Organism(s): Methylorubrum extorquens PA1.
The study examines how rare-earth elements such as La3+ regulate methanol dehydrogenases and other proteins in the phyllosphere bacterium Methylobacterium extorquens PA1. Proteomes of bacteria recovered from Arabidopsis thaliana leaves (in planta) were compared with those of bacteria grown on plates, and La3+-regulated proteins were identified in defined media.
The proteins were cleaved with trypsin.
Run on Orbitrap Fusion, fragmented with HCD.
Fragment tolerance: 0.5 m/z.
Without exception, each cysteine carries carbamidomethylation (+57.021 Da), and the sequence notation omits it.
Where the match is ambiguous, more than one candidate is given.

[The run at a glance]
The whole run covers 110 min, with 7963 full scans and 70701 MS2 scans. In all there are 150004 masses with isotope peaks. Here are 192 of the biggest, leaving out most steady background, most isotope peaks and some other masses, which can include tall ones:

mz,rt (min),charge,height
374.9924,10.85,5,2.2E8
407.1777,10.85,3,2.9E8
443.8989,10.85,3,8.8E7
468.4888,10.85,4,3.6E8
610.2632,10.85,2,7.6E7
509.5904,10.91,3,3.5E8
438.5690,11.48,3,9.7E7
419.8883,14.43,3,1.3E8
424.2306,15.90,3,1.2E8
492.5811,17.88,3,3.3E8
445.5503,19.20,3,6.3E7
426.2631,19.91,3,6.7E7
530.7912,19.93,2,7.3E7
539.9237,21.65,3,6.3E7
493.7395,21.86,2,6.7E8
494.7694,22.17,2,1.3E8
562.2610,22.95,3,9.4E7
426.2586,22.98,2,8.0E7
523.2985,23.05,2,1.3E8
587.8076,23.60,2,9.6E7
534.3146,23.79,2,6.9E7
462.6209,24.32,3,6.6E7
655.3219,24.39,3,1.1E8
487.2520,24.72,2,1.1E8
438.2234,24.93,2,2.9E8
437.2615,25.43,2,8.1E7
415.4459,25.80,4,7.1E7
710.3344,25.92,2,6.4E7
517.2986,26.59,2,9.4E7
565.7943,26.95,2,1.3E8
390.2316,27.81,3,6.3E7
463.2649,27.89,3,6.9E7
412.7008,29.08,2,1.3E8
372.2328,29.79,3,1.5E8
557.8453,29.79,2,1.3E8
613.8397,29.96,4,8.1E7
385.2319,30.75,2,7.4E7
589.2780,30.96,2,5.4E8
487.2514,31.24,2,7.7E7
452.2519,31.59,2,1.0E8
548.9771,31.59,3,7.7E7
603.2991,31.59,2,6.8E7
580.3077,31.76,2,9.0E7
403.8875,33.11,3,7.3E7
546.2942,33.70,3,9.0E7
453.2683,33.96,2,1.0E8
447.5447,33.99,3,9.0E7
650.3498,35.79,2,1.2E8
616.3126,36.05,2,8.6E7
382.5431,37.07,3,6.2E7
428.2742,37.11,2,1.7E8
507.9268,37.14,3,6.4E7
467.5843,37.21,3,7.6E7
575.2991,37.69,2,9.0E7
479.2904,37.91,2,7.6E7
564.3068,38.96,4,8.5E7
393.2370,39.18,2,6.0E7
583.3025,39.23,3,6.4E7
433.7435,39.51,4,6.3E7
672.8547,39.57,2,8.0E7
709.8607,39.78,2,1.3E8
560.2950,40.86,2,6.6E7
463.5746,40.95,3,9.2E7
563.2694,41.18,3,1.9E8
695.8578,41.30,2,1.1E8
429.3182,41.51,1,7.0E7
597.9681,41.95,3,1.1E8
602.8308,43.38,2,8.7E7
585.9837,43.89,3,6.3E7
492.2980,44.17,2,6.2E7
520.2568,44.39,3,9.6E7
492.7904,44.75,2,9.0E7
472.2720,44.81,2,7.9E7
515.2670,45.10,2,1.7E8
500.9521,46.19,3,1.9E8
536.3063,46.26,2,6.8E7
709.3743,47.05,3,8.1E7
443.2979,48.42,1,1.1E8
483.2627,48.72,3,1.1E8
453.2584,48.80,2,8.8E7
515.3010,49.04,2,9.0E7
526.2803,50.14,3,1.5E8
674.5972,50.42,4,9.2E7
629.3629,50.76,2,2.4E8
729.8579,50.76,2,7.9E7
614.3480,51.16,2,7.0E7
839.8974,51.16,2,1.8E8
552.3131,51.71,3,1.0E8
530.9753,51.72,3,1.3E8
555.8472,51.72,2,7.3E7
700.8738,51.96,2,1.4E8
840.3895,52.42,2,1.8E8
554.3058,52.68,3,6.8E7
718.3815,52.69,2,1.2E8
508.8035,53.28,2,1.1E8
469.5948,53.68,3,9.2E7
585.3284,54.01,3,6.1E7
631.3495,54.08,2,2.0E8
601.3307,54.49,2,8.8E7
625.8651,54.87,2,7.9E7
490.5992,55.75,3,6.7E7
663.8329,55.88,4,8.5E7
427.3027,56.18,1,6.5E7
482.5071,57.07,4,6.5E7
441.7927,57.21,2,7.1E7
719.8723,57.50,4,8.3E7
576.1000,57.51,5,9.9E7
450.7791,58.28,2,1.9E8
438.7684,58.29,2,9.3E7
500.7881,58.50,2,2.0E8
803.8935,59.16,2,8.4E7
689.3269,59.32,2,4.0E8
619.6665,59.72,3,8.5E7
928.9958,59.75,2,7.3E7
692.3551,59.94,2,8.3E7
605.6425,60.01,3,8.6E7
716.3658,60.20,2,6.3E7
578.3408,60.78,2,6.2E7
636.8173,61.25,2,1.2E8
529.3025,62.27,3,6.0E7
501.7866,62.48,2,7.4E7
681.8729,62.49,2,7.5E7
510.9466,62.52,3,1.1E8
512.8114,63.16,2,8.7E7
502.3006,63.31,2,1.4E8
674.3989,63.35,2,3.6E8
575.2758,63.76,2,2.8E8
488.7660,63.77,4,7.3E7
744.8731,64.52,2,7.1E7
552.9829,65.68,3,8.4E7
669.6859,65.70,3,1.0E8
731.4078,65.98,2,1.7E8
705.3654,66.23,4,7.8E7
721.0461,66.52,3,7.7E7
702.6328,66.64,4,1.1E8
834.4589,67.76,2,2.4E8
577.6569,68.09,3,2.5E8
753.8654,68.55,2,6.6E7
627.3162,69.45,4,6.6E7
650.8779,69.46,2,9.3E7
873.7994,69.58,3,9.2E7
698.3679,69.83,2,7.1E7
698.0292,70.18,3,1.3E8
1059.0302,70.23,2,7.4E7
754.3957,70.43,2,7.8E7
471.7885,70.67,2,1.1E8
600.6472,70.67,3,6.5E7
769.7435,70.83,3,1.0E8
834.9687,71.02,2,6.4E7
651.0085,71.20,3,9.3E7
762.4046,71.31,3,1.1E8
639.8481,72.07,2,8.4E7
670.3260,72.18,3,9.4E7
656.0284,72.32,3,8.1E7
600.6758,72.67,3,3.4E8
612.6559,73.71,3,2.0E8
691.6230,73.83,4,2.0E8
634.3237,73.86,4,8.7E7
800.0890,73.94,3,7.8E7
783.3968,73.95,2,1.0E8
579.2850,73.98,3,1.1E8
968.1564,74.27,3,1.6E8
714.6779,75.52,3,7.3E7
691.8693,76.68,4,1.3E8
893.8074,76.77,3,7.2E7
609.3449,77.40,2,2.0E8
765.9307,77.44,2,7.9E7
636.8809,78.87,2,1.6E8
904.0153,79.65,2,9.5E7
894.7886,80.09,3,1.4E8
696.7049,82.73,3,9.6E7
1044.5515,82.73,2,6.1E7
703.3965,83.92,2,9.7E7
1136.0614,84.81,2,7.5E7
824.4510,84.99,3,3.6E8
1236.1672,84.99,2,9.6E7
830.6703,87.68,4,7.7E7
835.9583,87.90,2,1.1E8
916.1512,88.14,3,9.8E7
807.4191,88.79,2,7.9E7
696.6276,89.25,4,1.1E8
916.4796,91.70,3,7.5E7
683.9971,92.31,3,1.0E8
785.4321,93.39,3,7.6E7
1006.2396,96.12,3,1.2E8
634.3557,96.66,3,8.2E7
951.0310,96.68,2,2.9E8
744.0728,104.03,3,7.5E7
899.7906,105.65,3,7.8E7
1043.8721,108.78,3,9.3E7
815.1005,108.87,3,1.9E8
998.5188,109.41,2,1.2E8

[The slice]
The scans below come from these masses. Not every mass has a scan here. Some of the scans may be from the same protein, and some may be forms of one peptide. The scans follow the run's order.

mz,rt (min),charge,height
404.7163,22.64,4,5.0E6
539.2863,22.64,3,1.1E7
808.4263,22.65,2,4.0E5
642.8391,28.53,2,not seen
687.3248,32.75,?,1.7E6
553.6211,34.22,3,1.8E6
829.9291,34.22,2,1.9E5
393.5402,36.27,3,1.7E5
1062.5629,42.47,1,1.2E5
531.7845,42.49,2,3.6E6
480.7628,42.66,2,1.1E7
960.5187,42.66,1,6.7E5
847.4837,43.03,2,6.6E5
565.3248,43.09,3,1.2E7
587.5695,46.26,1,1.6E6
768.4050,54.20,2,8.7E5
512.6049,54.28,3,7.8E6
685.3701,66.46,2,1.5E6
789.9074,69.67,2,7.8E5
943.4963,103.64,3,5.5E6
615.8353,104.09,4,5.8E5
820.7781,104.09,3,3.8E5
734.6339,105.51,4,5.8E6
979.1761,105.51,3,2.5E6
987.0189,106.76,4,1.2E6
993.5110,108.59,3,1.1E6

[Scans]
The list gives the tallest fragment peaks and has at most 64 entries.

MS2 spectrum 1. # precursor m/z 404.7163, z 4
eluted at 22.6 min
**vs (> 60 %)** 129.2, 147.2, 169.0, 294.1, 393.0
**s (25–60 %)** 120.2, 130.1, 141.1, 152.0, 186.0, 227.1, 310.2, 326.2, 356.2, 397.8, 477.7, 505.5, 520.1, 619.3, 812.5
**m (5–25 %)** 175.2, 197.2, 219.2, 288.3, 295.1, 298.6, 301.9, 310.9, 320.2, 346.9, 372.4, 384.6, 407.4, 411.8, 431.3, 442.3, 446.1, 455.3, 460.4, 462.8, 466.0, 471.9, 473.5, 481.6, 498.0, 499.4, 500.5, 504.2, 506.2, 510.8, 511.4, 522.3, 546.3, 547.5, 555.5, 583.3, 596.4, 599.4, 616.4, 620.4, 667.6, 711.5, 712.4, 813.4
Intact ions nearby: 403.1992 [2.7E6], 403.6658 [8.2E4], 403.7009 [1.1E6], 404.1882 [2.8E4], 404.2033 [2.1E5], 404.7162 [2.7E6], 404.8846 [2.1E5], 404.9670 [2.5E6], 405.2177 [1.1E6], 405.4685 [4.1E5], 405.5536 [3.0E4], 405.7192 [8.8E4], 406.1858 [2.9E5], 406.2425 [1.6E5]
Annotation: [(147.2, "y1"), (294.1, "y2"), (197.2, "y3(2+)"), (522.3, "y4"), (619.3, "y5"), (310.2, "y5(2+)"), (667.6, "y11(2+)"), (477.7, "y12(3+)"), (186.0, "b2"), (499.4, "b9(2+)"), (129.2, "y1-18"), (504.2, "y4-18"), (169.0, "b2-17"), (120.2, "imm. F"), (620.4, "y5 M+1")]
Interpretation: GQPVRKDDTPEVFK (99%)

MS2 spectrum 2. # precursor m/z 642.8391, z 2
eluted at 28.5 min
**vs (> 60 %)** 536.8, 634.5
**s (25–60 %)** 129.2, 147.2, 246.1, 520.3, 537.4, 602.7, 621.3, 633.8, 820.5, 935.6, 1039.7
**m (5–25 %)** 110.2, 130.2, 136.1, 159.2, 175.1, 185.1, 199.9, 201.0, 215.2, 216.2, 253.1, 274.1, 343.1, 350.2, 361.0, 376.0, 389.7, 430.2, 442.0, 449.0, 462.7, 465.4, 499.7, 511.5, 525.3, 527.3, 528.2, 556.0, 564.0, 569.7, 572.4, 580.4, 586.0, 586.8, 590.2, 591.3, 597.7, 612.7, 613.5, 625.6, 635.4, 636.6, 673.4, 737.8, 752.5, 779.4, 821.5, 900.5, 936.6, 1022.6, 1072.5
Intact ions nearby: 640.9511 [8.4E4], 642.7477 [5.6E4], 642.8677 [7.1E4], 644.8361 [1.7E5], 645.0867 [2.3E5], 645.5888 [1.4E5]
Annotation: [(175.1, "y1"), (246.1, "y2"), (343.1, "y3"), (430.2, "y4"), (572.4, "y6"), (673.4, "y7"), (820.5, "y8"), (935.6, "y9"), (1072.5, "y10"), (536.8, "y10(2+)"), (350.2, "b3"), (465.4, "b4"), (1039.7, "b10"), (185.1, "a2"), (633.8, "precursor-18(2+)"), (110.2, "imm. H"), (821.5, "y8 M+1"), (936.6, "y9 M+1")]
Interpretation: IVHDFTAASPAR (99%)

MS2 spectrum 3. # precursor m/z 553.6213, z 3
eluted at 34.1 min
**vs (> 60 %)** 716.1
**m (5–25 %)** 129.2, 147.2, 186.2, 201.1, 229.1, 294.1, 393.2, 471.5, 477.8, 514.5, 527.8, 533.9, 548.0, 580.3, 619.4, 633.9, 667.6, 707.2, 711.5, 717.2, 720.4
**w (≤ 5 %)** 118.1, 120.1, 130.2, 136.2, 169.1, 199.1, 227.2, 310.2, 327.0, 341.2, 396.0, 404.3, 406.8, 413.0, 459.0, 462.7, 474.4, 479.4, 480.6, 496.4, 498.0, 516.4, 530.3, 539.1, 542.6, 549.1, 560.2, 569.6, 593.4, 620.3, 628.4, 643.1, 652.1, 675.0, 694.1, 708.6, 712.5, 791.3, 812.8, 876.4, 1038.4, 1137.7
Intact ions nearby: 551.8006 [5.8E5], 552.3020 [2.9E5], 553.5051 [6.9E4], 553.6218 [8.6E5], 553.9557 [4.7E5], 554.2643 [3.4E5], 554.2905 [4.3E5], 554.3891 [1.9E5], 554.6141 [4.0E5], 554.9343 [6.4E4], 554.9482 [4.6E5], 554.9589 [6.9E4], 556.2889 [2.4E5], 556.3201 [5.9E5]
Compared with scan 1, the neutral mass is about 43.01 Da heavier. Recurring here: scan 1's y1, y2, y5, y11(2+) and y12(3+). Moved by the same mass: scan 1's b2 to 229.1.
Annotation: [(147.2, "y1"), (294.1, "y2"), (393.2, "y3"), (619.4, "y5"), (720.4, "y6"), (667.6, "y11(2+)"), (716.1, "y12(2+)"), (477.8, "y12(3+)"), (229.1, "b2"), (1137.7, "b10"), (633.9, "b11(2+)"), (129.2, "y1-18"), (201.1, "a2"), (707.2, "y12-18(2+) or y12-17(2+)"), (548.0, "precursor-18(3+)"), (120.1, "imm. F"), (620.3, "y5 M+1")]
Interpretation: [+43.0058]-GQPVRKDDTPEVFK (85%)

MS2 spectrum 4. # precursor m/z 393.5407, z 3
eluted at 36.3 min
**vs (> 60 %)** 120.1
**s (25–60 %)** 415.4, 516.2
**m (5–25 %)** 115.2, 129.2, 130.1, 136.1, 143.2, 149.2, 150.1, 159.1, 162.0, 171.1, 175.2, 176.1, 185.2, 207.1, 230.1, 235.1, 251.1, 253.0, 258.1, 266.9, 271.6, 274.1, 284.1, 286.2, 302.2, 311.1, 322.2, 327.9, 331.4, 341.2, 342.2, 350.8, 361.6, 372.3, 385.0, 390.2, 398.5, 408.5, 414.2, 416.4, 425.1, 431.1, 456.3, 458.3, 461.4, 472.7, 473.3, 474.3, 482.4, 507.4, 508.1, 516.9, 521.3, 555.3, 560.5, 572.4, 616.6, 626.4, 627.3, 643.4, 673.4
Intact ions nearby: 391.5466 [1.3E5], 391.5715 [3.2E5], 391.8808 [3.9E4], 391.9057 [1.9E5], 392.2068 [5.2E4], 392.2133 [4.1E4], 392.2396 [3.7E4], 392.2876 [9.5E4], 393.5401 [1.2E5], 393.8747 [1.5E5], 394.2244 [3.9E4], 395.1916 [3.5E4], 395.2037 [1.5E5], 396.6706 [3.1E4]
Annotation: [(175.2, "y1"), (473.3, "y4"), (572.4, "y5"), (643.4, "y6"), (415.4, "y7(2+)"), (472.7, "y8(2+)"), (516.2, "y9(2+)"), (235.1, "b2"), (456.3, "y4-17"), (207.1, "a2"), (322.2, "y6(2+) or a3"), (120.1, "imm. F"), (159.1, "imm. W"), (474.3, "y4 M+1")]
Interpretation: FSDWAVAARR (99%)

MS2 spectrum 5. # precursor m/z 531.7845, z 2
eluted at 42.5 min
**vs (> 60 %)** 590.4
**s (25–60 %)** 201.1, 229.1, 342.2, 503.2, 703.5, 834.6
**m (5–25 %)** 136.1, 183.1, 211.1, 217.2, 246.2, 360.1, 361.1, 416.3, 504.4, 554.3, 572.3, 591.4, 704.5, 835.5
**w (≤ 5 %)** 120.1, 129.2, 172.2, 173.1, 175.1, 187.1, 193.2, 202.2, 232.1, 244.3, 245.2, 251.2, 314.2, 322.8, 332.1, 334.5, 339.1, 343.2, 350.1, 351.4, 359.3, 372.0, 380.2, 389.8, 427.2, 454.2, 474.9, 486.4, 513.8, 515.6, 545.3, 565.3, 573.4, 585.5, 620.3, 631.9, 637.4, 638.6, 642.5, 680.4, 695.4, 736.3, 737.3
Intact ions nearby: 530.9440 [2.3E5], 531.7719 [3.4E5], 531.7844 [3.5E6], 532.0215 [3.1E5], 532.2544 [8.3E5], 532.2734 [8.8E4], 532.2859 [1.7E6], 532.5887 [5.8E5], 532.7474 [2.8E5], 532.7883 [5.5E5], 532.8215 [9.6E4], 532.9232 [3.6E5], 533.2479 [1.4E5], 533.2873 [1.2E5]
Annotation: [(175.1, "y1"), (246.2, "y2"), (359.3, "y3"), (416.3, "y4"), (503.2, "y5"), (590.4, "y6"), (703.5, "y7"), (834.6, "y8"), (229.1, "b2"), (572.3, "y6-18"), (211.1, "b2-18"), (342.2, "b3-18"), (201.1, "a2"), (332.1, "a3"), (504.4, "y5 M+1"), (591.4, "y6 M+1"), (704.5, "y7 M+1"), (835.5, "y8 M+1")]
Interpretation: EVMLSSGIAR (99%)

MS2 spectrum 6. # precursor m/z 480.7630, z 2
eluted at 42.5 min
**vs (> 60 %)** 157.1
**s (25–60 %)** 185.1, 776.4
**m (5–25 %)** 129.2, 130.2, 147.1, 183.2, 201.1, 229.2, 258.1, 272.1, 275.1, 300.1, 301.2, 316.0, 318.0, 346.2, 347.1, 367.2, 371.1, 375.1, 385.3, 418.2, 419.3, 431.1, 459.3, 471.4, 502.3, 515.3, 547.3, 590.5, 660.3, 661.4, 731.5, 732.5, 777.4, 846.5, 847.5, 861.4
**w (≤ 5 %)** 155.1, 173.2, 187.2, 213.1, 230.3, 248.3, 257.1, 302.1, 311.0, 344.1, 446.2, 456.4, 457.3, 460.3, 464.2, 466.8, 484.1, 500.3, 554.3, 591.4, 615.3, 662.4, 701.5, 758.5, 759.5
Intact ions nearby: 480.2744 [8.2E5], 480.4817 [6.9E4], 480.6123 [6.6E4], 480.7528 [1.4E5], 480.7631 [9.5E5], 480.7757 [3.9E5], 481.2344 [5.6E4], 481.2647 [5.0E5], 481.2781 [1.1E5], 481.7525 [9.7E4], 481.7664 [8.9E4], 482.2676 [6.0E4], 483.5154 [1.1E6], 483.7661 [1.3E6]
Annotation: [(147.1, "y1"), (275.1, "y2"), (346.2, "y3"), (459.3, "y4"), (590.5, "y5"), (661.4, "y6"), (776.4, "y7"), (185.1, "b2"), (300.1, "b3"), (371.1, "b4"), (502.3, "b5"), (615.3, "b6"), (129.2, "y1-18"), (257.1, "y2-18"), (258.1, "y2-17"), (157.1, "a2"), (272.1, "a3"), (460.3, "y4 M+1"), (591.4, "y5 M+1"), (662.4, "y6 M+1"), (777.4, "y7 M+1")]
Interpretation: ALDAMLAQK (99%)

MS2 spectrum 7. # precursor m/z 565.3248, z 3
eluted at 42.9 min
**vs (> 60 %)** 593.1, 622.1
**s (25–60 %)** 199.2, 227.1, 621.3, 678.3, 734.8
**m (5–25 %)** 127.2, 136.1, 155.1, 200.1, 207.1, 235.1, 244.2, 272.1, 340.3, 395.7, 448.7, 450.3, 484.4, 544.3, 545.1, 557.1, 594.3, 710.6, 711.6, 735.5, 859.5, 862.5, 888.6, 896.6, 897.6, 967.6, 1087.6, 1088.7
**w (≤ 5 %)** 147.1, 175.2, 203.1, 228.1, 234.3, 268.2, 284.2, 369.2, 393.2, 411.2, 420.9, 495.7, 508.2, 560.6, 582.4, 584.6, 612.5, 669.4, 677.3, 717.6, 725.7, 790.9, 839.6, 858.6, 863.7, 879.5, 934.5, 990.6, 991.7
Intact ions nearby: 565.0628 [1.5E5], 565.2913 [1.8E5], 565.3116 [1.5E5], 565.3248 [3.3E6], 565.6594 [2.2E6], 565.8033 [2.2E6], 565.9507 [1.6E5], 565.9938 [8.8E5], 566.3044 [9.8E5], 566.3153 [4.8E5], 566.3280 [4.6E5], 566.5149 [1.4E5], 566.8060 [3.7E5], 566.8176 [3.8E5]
Annotation: [(175.2, "y1"), (677.3, "y6"), (862.5, "y8"), (990.6, "y10"), (495.7, "y10(2+)"), (1087.6, "y11"), (544.3, "y11(2+)"), (593.1, "y12(2+)"), (621.3, "y13(2+)"), (678.3, "y14(2+)"), (734.8, "y15(2+)"), (790.9, "y16(2+)"), (227.1, "b2"), (340.3, "b3"), (199.2, "a2"), (863.7, "y8 M+1")]
Interpretation: IILLGPPGAGKGTQSER (99%)

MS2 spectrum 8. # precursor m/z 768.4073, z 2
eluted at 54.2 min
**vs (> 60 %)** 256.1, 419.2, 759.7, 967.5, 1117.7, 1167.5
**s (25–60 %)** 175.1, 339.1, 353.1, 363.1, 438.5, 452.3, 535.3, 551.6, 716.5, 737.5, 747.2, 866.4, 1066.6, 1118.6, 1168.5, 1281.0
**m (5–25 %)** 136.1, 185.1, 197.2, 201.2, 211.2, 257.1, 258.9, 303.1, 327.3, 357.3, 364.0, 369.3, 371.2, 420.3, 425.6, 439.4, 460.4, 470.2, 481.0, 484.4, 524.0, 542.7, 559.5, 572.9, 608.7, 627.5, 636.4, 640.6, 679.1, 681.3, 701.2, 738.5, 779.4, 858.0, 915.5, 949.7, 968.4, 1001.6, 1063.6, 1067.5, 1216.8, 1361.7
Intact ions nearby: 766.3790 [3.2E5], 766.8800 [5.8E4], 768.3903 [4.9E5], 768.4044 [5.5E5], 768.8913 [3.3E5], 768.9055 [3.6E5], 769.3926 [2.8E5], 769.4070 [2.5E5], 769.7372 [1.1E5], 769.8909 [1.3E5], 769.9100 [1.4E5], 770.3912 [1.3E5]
Annotation: [(175.1, "y1"), (779.4, "y7"), (1117.7, "y10"), (1216.8, "y11"), (608.7, "y11(2+)"), (1361.7, "b12"), (681.3, "b12(2+)"), (303.1, "b2-17"), (419.2, "y3 or b3"), (559.5, "y10(2+) or b10(2+)"), (759.7, "precursor-18(2+)"), (1118.6, "y10 M+1")]
Interpretation: YRVPQLSTGDMLR (85%)

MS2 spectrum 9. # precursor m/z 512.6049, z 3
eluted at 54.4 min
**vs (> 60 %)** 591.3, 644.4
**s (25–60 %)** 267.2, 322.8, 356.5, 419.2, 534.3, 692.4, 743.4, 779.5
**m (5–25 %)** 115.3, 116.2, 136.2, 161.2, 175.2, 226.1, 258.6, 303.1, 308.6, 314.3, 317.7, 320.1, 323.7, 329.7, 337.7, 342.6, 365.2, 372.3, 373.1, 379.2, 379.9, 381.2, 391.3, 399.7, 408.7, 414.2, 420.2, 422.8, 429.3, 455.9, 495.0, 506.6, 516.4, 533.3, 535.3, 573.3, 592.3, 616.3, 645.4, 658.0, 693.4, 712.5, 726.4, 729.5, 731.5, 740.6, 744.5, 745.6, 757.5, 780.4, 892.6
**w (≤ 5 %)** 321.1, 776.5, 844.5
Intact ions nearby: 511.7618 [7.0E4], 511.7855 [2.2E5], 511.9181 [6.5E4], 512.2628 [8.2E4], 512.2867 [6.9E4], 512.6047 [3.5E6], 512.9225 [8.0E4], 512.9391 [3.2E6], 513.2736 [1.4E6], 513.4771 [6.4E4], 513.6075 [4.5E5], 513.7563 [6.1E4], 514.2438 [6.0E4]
Annotation: [(175.2, "y1"), (534.3, "y4"), (591.3, "y5"), (692.4, "y6"), (779.5, "y7"), (892.6, "y8"), (320.1, "b2"), (516.4, "b4"), (644.4, "b5"), (322.8, "b5(2+)"), (757.5, "b6"), (379.2, "b6(2+)"), (844.5, "b7"), (422.8, "b7(2+)"), (573.3, "y5-18"), (337.7, "y6-18(2+)"), (381.2, "y7-18(2+)"), (391.3, "a3"), (419.2, "y3 or b3"), (136.2, "imm. Y"), (535.3, "y4 M+1"), (592.3, "y5 M+1"), (645.4, "b5 M+1"), (693.4, "y6 M+1"), (780.4, "y7 M+1")]
Interpretation: YRVPQLSTGDMLR (99%)

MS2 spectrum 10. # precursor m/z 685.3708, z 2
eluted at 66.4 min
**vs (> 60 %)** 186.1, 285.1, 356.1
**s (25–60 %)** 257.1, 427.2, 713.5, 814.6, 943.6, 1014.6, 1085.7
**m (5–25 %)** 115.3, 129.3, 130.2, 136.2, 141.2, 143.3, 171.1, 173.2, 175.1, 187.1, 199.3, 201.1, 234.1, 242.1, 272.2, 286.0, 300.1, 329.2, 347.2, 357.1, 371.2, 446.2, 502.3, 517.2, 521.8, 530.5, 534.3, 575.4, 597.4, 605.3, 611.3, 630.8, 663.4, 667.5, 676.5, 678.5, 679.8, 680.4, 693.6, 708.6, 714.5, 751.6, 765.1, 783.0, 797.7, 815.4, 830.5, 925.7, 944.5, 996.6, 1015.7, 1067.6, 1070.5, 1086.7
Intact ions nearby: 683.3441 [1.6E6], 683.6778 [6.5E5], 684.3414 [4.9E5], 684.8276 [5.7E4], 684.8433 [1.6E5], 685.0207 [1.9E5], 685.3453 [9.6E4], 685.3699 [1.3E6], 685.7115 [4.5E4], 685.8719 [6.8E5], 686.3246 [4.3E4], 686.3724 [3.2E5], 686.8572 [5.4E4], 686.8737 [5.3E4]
Annotation: [(347.2, "y3"), (517.2, "y5"), (713.5, "y7"), (814.6, "y8"), (943.6, "y9"), (1014.6, "y10"), (1085.7, "y11"), (115.3, "b1"), (186.1, "b2"), (285.1, "b3"), (356.1, "b4"), (427.2, "b5"), (129.3, "y1-18"), (201.1, "y2-17"), (329.2, "y3-18"), (925.7, "y9-18"), (996.6, "y10-18"), (1067.6, "y11-18"), (257.1, "a3"), (676.5, "precursor-18(2+)"), (357.1, "b4 M+1"), (714.5, "y7 M+1"), (815.4, "y8 M+1"), (944.5, "y9 M+1"), (1015.7, "y10 M+1"), (1086.7, "y11 M+1")]
Interpretation: [+43.0058]-AAVAAETPVGLEAK (90%)

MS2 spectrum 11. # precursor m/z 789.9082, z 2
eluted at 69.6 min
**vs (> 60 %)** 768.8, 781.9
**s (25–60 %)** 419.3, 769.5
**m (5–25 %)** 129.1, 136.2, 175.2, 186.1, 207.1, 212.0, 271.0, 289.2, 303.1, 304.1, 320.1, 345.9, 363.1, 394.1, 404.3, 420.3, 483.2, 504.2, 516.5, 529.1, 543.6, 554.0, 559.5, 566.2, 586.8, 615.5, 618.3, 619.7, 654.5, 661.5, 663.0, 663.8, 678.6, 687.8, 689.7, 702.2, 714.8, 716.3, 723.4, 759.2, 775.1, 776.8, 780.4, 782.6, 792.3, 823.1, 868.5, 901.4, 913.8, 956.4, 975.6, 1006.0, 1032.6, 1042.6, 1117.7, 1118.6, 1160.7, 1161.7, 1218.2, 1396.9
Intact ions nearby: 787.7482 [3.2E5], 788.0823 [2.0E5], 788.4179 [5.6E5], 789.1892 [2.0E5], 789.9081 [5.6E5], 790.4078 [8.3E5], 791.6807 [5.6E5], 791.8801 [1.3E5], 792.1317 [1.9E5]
Annotation: [(175.2, "y1"), (419.3, "y3"), (1117.7, "y10"), (207.1, "b1"), (363.1, "b2"), (1160.7, "b10"), (516.5, "y4-18"), (559.5, "y10(2+) or b4"), (781.9, "precursor-17(2+)"), (136.2, "imm. Y"), (1118.6, "y10 M+1")]
Interpretation: [+43.0058]-YRVPQLSTGDMLR (80%)

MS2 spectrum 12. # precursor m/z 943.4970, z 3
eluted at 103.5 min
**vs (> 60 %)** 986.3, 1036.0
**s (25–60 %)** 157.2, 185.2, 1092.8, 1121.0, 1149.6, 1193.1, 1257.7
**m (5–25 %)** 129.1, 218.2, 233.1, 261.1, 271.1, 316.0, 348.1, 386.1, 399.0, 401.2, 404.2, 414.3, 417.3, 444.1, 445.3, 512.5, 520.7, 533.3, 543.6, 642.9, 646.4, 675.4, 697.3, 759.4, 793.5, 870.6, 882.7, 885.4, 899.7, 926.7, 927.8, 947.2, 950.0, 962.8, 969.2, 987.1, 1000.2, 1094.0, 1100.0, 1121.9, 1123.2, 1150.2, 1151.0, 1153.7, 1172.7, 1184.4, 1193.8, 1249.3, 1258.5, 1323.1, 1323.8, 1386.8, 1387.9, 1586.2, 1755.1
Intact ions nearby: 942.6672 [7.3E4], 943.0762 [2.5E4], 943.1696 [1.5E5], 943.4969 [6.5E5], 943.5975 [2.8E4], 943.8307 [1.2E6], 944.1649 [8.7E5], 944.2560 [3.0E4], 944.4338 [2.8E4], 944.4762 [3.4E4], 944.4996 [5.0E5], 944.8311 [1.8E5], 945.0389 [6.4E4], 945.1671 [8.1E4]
Annotation: [(218.2, "y2"), (404.2, "y4"), (533.3, "y5"), (1386.8, "y13"), (885.4, "y17(2+)"), (986.3, "y19(2+)"), (1036.0, "y20(2+)"), (1121.0, "y22(2+)"), (1149.6, "y23(2+)"), (1193.1, "y24(2+)"), (1257.7, "y25(2+)"), (1323.1, "y26(2+)"), (185.2, "b2"), (445.3, "b4"), (646.4, "b7"), (759.4, "b8"), (129.1, "y1-18"), (157.2, "a2"), (417.3, "a4"), (1387.9, "y13 M+1")]
Interpretation: AIMESGGLVSDAIVVGIVADRIEEADAK (90%)

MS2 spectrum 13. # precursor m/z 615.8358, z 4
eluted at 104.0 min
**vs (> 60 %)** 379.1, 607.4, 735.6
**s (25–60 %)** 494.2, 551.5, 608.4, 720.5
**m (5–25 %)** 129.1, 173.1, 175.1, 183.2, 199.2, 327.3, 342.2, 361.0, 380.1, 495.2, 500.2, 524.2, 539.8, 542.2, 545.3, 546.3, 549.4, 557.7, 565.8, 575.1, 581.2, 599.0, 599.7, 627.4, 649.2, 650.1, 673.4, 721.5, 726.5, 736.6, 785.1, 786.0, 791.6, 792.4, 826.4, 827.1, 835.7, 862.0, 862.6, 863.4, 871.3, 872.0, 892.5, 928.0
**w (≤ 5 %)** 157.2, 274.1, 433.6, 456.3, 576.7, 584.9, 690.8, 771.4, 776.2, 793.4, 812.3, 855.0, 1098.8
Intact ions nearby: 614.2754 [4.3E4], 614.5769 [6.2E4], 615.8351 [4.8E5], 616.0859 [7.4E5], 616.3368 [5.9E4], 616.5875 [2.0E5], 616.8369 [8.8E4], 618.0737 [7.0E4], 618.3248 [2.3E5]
Annotation: [(175.1, "y1"), (379.1, "y3"), (494.2, "y4"), (607.4, "y5"), (720.5, "y6"), (361.0, "y6(2+)"), (791.6, "y7"), (892.5, "y8"), (545.3, "b5"), (673.4, "b6"), (549.4, "b10(2+)"), (599.0, "b11(2+)"), (735.6, "b14(2+)"), (785.1, "b15(2+)"), (835.7, "b16(2+)"), (557.7, "b16(3+)"), (871.3, "b17(2+)"), (157.2, "y1-18"), (726.5, "b14-18(2+)"), (862.0, "b17-18(2+)"), (380.1, "y3 M+1"), (495.2, "y4 M+1"), (546.3, "b5 M+1"), (608.4, "y5 M+1"), (721.5, "y6 M+1"), (792.4, "y7 M+1")]
Interpretation: KIDGMKPIDVVTGDVTALLDGFR (99%)

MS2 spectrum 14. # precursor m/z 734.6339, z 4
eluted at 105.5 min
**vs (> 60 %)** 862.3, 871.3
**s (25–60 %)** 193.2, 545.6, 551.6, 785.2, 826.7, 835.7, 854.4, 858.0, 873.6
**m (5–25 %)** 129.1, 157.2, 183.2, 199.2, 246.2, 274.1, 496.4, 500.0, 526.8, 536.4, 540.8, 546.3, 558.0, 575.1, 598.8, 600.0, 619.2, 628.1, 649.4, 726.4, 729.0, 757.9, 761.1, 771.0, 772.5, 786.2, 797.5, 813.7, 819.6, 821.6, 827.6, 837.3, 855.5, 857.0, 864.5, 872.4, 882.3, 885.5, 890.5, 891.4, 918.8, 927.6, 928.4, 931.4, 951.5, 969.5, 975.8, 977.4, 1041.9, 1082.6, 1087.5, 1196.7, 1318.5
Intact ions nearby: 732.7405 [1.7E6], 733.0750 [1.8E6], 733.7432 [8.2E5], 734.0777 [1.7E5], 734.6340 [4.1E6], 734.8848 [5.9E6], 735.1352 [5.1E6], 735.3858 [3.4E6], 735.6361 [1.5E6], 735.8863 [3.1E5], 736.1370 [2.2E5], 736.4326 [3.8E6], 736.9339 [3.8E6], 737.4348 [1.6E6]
Compared with scan 13, the neutral mass is about 475.19 Da heavier. Shared peaks include scan 13's b15(2+), b16(2+) and b17(2+). Shifted by that mass: that scan's y3 to 854.4 (y8 here), y4 to 969.5 (y9 here), y5 to 1082.6 (y10 here).
Annotation: [(193.2, "y2"), (797.5, "y7"), (854.4, "y8"), (969.5, "y9"), (1082.6, "y10"), (500.0, "b9(2+)"), (1196.7, "b11"), (649.4, "b12(2+)"), (785.2, "b15(2+)"), (835.7, "b16(2+)"), (871.3, "b17(2+)"), (927.6, "b18(2+)"), (1041.9, "b20(2+)"), (858.0, "b24(3+)"), (246.2, "y3-18"), (951.5, "y9-18"), (826.7, "b16-18(2+)")]
Interpretation: KIDGMKPIDVVTGDVTALLDGFRETASS (99%)

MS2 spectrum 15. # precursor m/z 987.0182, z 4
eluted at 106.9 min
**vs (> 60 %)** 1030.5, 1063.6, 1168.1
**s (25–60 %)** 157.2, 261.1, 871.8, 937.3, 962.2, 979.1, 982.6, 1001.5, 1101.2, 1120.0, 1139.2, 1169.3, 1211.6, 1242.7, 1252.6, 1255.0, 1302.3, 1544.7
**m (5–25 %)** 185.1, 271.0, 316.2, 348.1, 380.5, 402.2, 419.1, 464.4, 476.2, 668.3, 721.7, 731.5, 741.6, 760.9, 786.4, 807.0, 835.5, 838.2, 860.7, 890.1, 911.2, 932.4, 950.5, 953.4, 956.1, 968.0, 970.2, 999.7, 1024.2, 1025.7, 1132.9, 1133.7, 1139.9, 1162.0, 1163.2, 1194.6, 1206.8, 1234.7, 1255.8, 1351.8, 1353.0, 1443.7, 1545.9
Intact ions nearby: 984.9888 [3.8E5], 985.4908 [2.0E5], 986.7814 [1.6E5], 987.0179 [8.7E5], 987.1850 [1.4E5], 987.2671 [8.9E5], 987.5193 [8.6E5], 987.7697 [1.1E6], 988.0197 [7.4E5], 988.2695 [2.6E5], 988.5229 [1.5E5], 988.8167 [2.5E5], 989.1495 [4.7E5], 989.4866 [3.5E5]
Against scan 12, the neutral mass is about 1116.57 Da heavier. Shared peaks include scan 12's b2. Moved by the same mass, divided by the ion's charge: that scan's y17(2+) to 1443.7 (y27(2+) here), y19(2+) to 1544.7 (y29(2+) here).
Annotation: [(419.1, "y3"), (476.2, "y4"), (760.9, "y14(2+)"), (890.1, "y16(2+)"), (1252.6, "y23(2+)"), (835.5, "y23(3+)"), (1443.7, "y27(2+)"), (1544.7, "y29(2+)"), (1120.0, "y32(3+)"), (1168.1, "y34(3+)"), (185.1, "b2"), (316.2, "b3"), (402.2, "y3-17"), (157.2, "a2 or y1-18"), (982.6, "precursor-18(4+)")]
Interpretation: AIMESGGLVSDAIVVGIVADRIEEADAKNGFILDGFPR (90%)

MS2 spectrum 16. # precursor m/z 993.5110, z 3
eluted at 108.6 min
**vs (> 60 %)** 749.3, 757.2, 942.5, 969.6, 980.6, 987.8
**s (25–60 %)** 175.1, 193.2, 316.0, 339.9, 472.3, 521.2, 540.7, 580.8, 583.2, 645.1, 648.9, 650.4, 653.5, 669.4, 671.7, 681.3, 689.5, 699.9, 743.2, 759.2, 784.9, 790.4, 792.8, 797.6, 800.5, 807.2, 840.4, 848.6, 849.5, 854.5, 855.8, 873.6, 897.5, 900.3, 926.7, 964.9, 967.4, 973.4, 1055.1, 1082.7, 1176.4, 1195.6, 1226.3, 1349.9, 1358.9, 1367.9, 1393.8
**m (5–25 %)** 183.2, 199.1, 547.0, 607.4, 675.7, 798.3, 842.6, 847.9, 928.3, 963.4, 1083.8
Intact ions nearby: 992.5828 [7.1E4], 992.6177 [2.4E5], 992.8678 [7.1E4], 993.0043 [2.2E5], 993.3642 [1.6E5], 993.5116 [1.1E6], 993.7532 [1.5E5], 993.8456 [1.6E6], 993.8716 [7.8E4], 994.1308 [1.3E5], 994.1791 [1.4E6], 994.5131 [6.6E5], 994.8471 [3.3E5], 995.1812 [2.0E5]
Annotation: [(193.2, "y2"), (650.4, "y6"), (854.5, "y8"), (969.6, "y9"), (1082.7, "y10"), (1195.6, "y11"), (1367.9, "y13"), (926.7, "b8"), (521.2, "b9(2+)"), (757.2, "b14(2+)"), (1393.8, "b26(2+)"), (797.6, "y7 or b15-18(2+)"), (987.8, "precursor-18(3+)")]
Interpretation: [+43.0058]-KIDGMKPIDVVTGDVTALLDGFRETASS (20%); alternatively KIDGMK[+43.0058]PIDVVTGDVTALLDGFRETASS (5%)

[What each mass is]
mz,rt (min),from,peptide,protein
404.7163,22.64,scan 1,GQPVRKDDTPEVFK,adk
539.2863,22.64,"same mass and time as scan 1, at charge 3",GQPVRKDDTPEVFK,adk
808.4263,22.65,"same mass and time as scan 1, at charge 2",GQPVRKDDTPEVFK,adk
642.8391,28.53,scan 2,IVHDFTAASPAR,Uncharacterized protein (A0A2N9AUL7)
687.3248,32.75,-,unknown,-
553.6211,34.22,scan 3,[+43.0058]-GQPVRKDDTPEVFK,adk
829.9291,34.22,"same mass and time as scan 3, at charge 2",[+43.0058]-GQPVRKDDTPEVFK,adk
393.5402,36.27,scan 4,FSDWAVAARR,Uncharacterized protein (A0A2N9AUL7)
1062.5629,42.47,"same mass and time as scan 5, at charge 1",EVMLSSGIAR,DUF2059 domain-containing protein (A0A1S1P3X1)
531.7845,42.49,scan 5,EVMLSSGIAR,DUF2059 domain-containing protein (A0A1S1P3X1)
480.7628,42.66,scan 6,ALDAMLAQK,adk
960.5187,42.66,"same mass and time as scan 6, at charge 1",ALDAMLAQK,adk
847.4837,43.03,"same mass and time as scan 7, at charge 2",IILLGPPGAGKGTQSER,adk
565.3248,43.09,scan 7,IILLGPPGAGKGTQSER,adk
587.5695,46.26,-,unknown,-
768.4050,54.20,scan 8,YRVPQLSTGDMLR,adk
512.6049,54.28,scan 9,YRVPQLSTGDMLR,adk
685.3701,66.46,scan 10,[+43.0058]-AAVAAETPVGLEAK,adk
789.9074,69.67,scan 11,[+43.0058]-YRVPQLSTGDMLR (uncertain),"adk, if the peptide is right"
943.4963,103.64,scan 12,AIMESGGLVSDAIVVGIVADRIEEADAK,adk
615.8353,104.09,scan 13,KIDGMKPIDVVTGDVTALLDGFR,adk
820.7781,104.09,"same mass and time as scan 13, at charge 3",KIDGMKPIDVVTGDVTALLDGFR,adk
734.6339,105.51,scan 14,KIDGMKPIDVVTGDVTALLDGFRETASS,adk
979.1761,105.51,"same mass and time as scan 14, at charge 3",KIDGMKPIDVVTGDVTALLDGFRETASS,adk
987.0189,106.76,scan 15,AIMESGGLVSDAIVVGIVADRIEEADAKNGFILDGFPR,adk
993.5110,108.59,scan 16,[+43.0058]-KIDGMKPIDVVTGDVTALLDGFRETASS (only a guess),"adk, if the peptide is right"

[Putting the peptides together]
- Scans 1, 3, 6, 7, 8, 9, 10, 12, 13, 14 and 15: 9 peptides of Adenylate kinase (adk, A9W4R9, Methylorubrum extorquens). These scans cover residues 3-19, 24-88, 95-103, 135-148 and 173-200 of its 200 residues. Scans 11 and 16 may belong here too.
- Scans 2 and 4: 2 peptides of Uncharacterized protein (TK0001_4433, A0A2N9AUL7, Methylorubrum extorquens). These scans cover residues 140-149 and 226-237 of its 273 residues.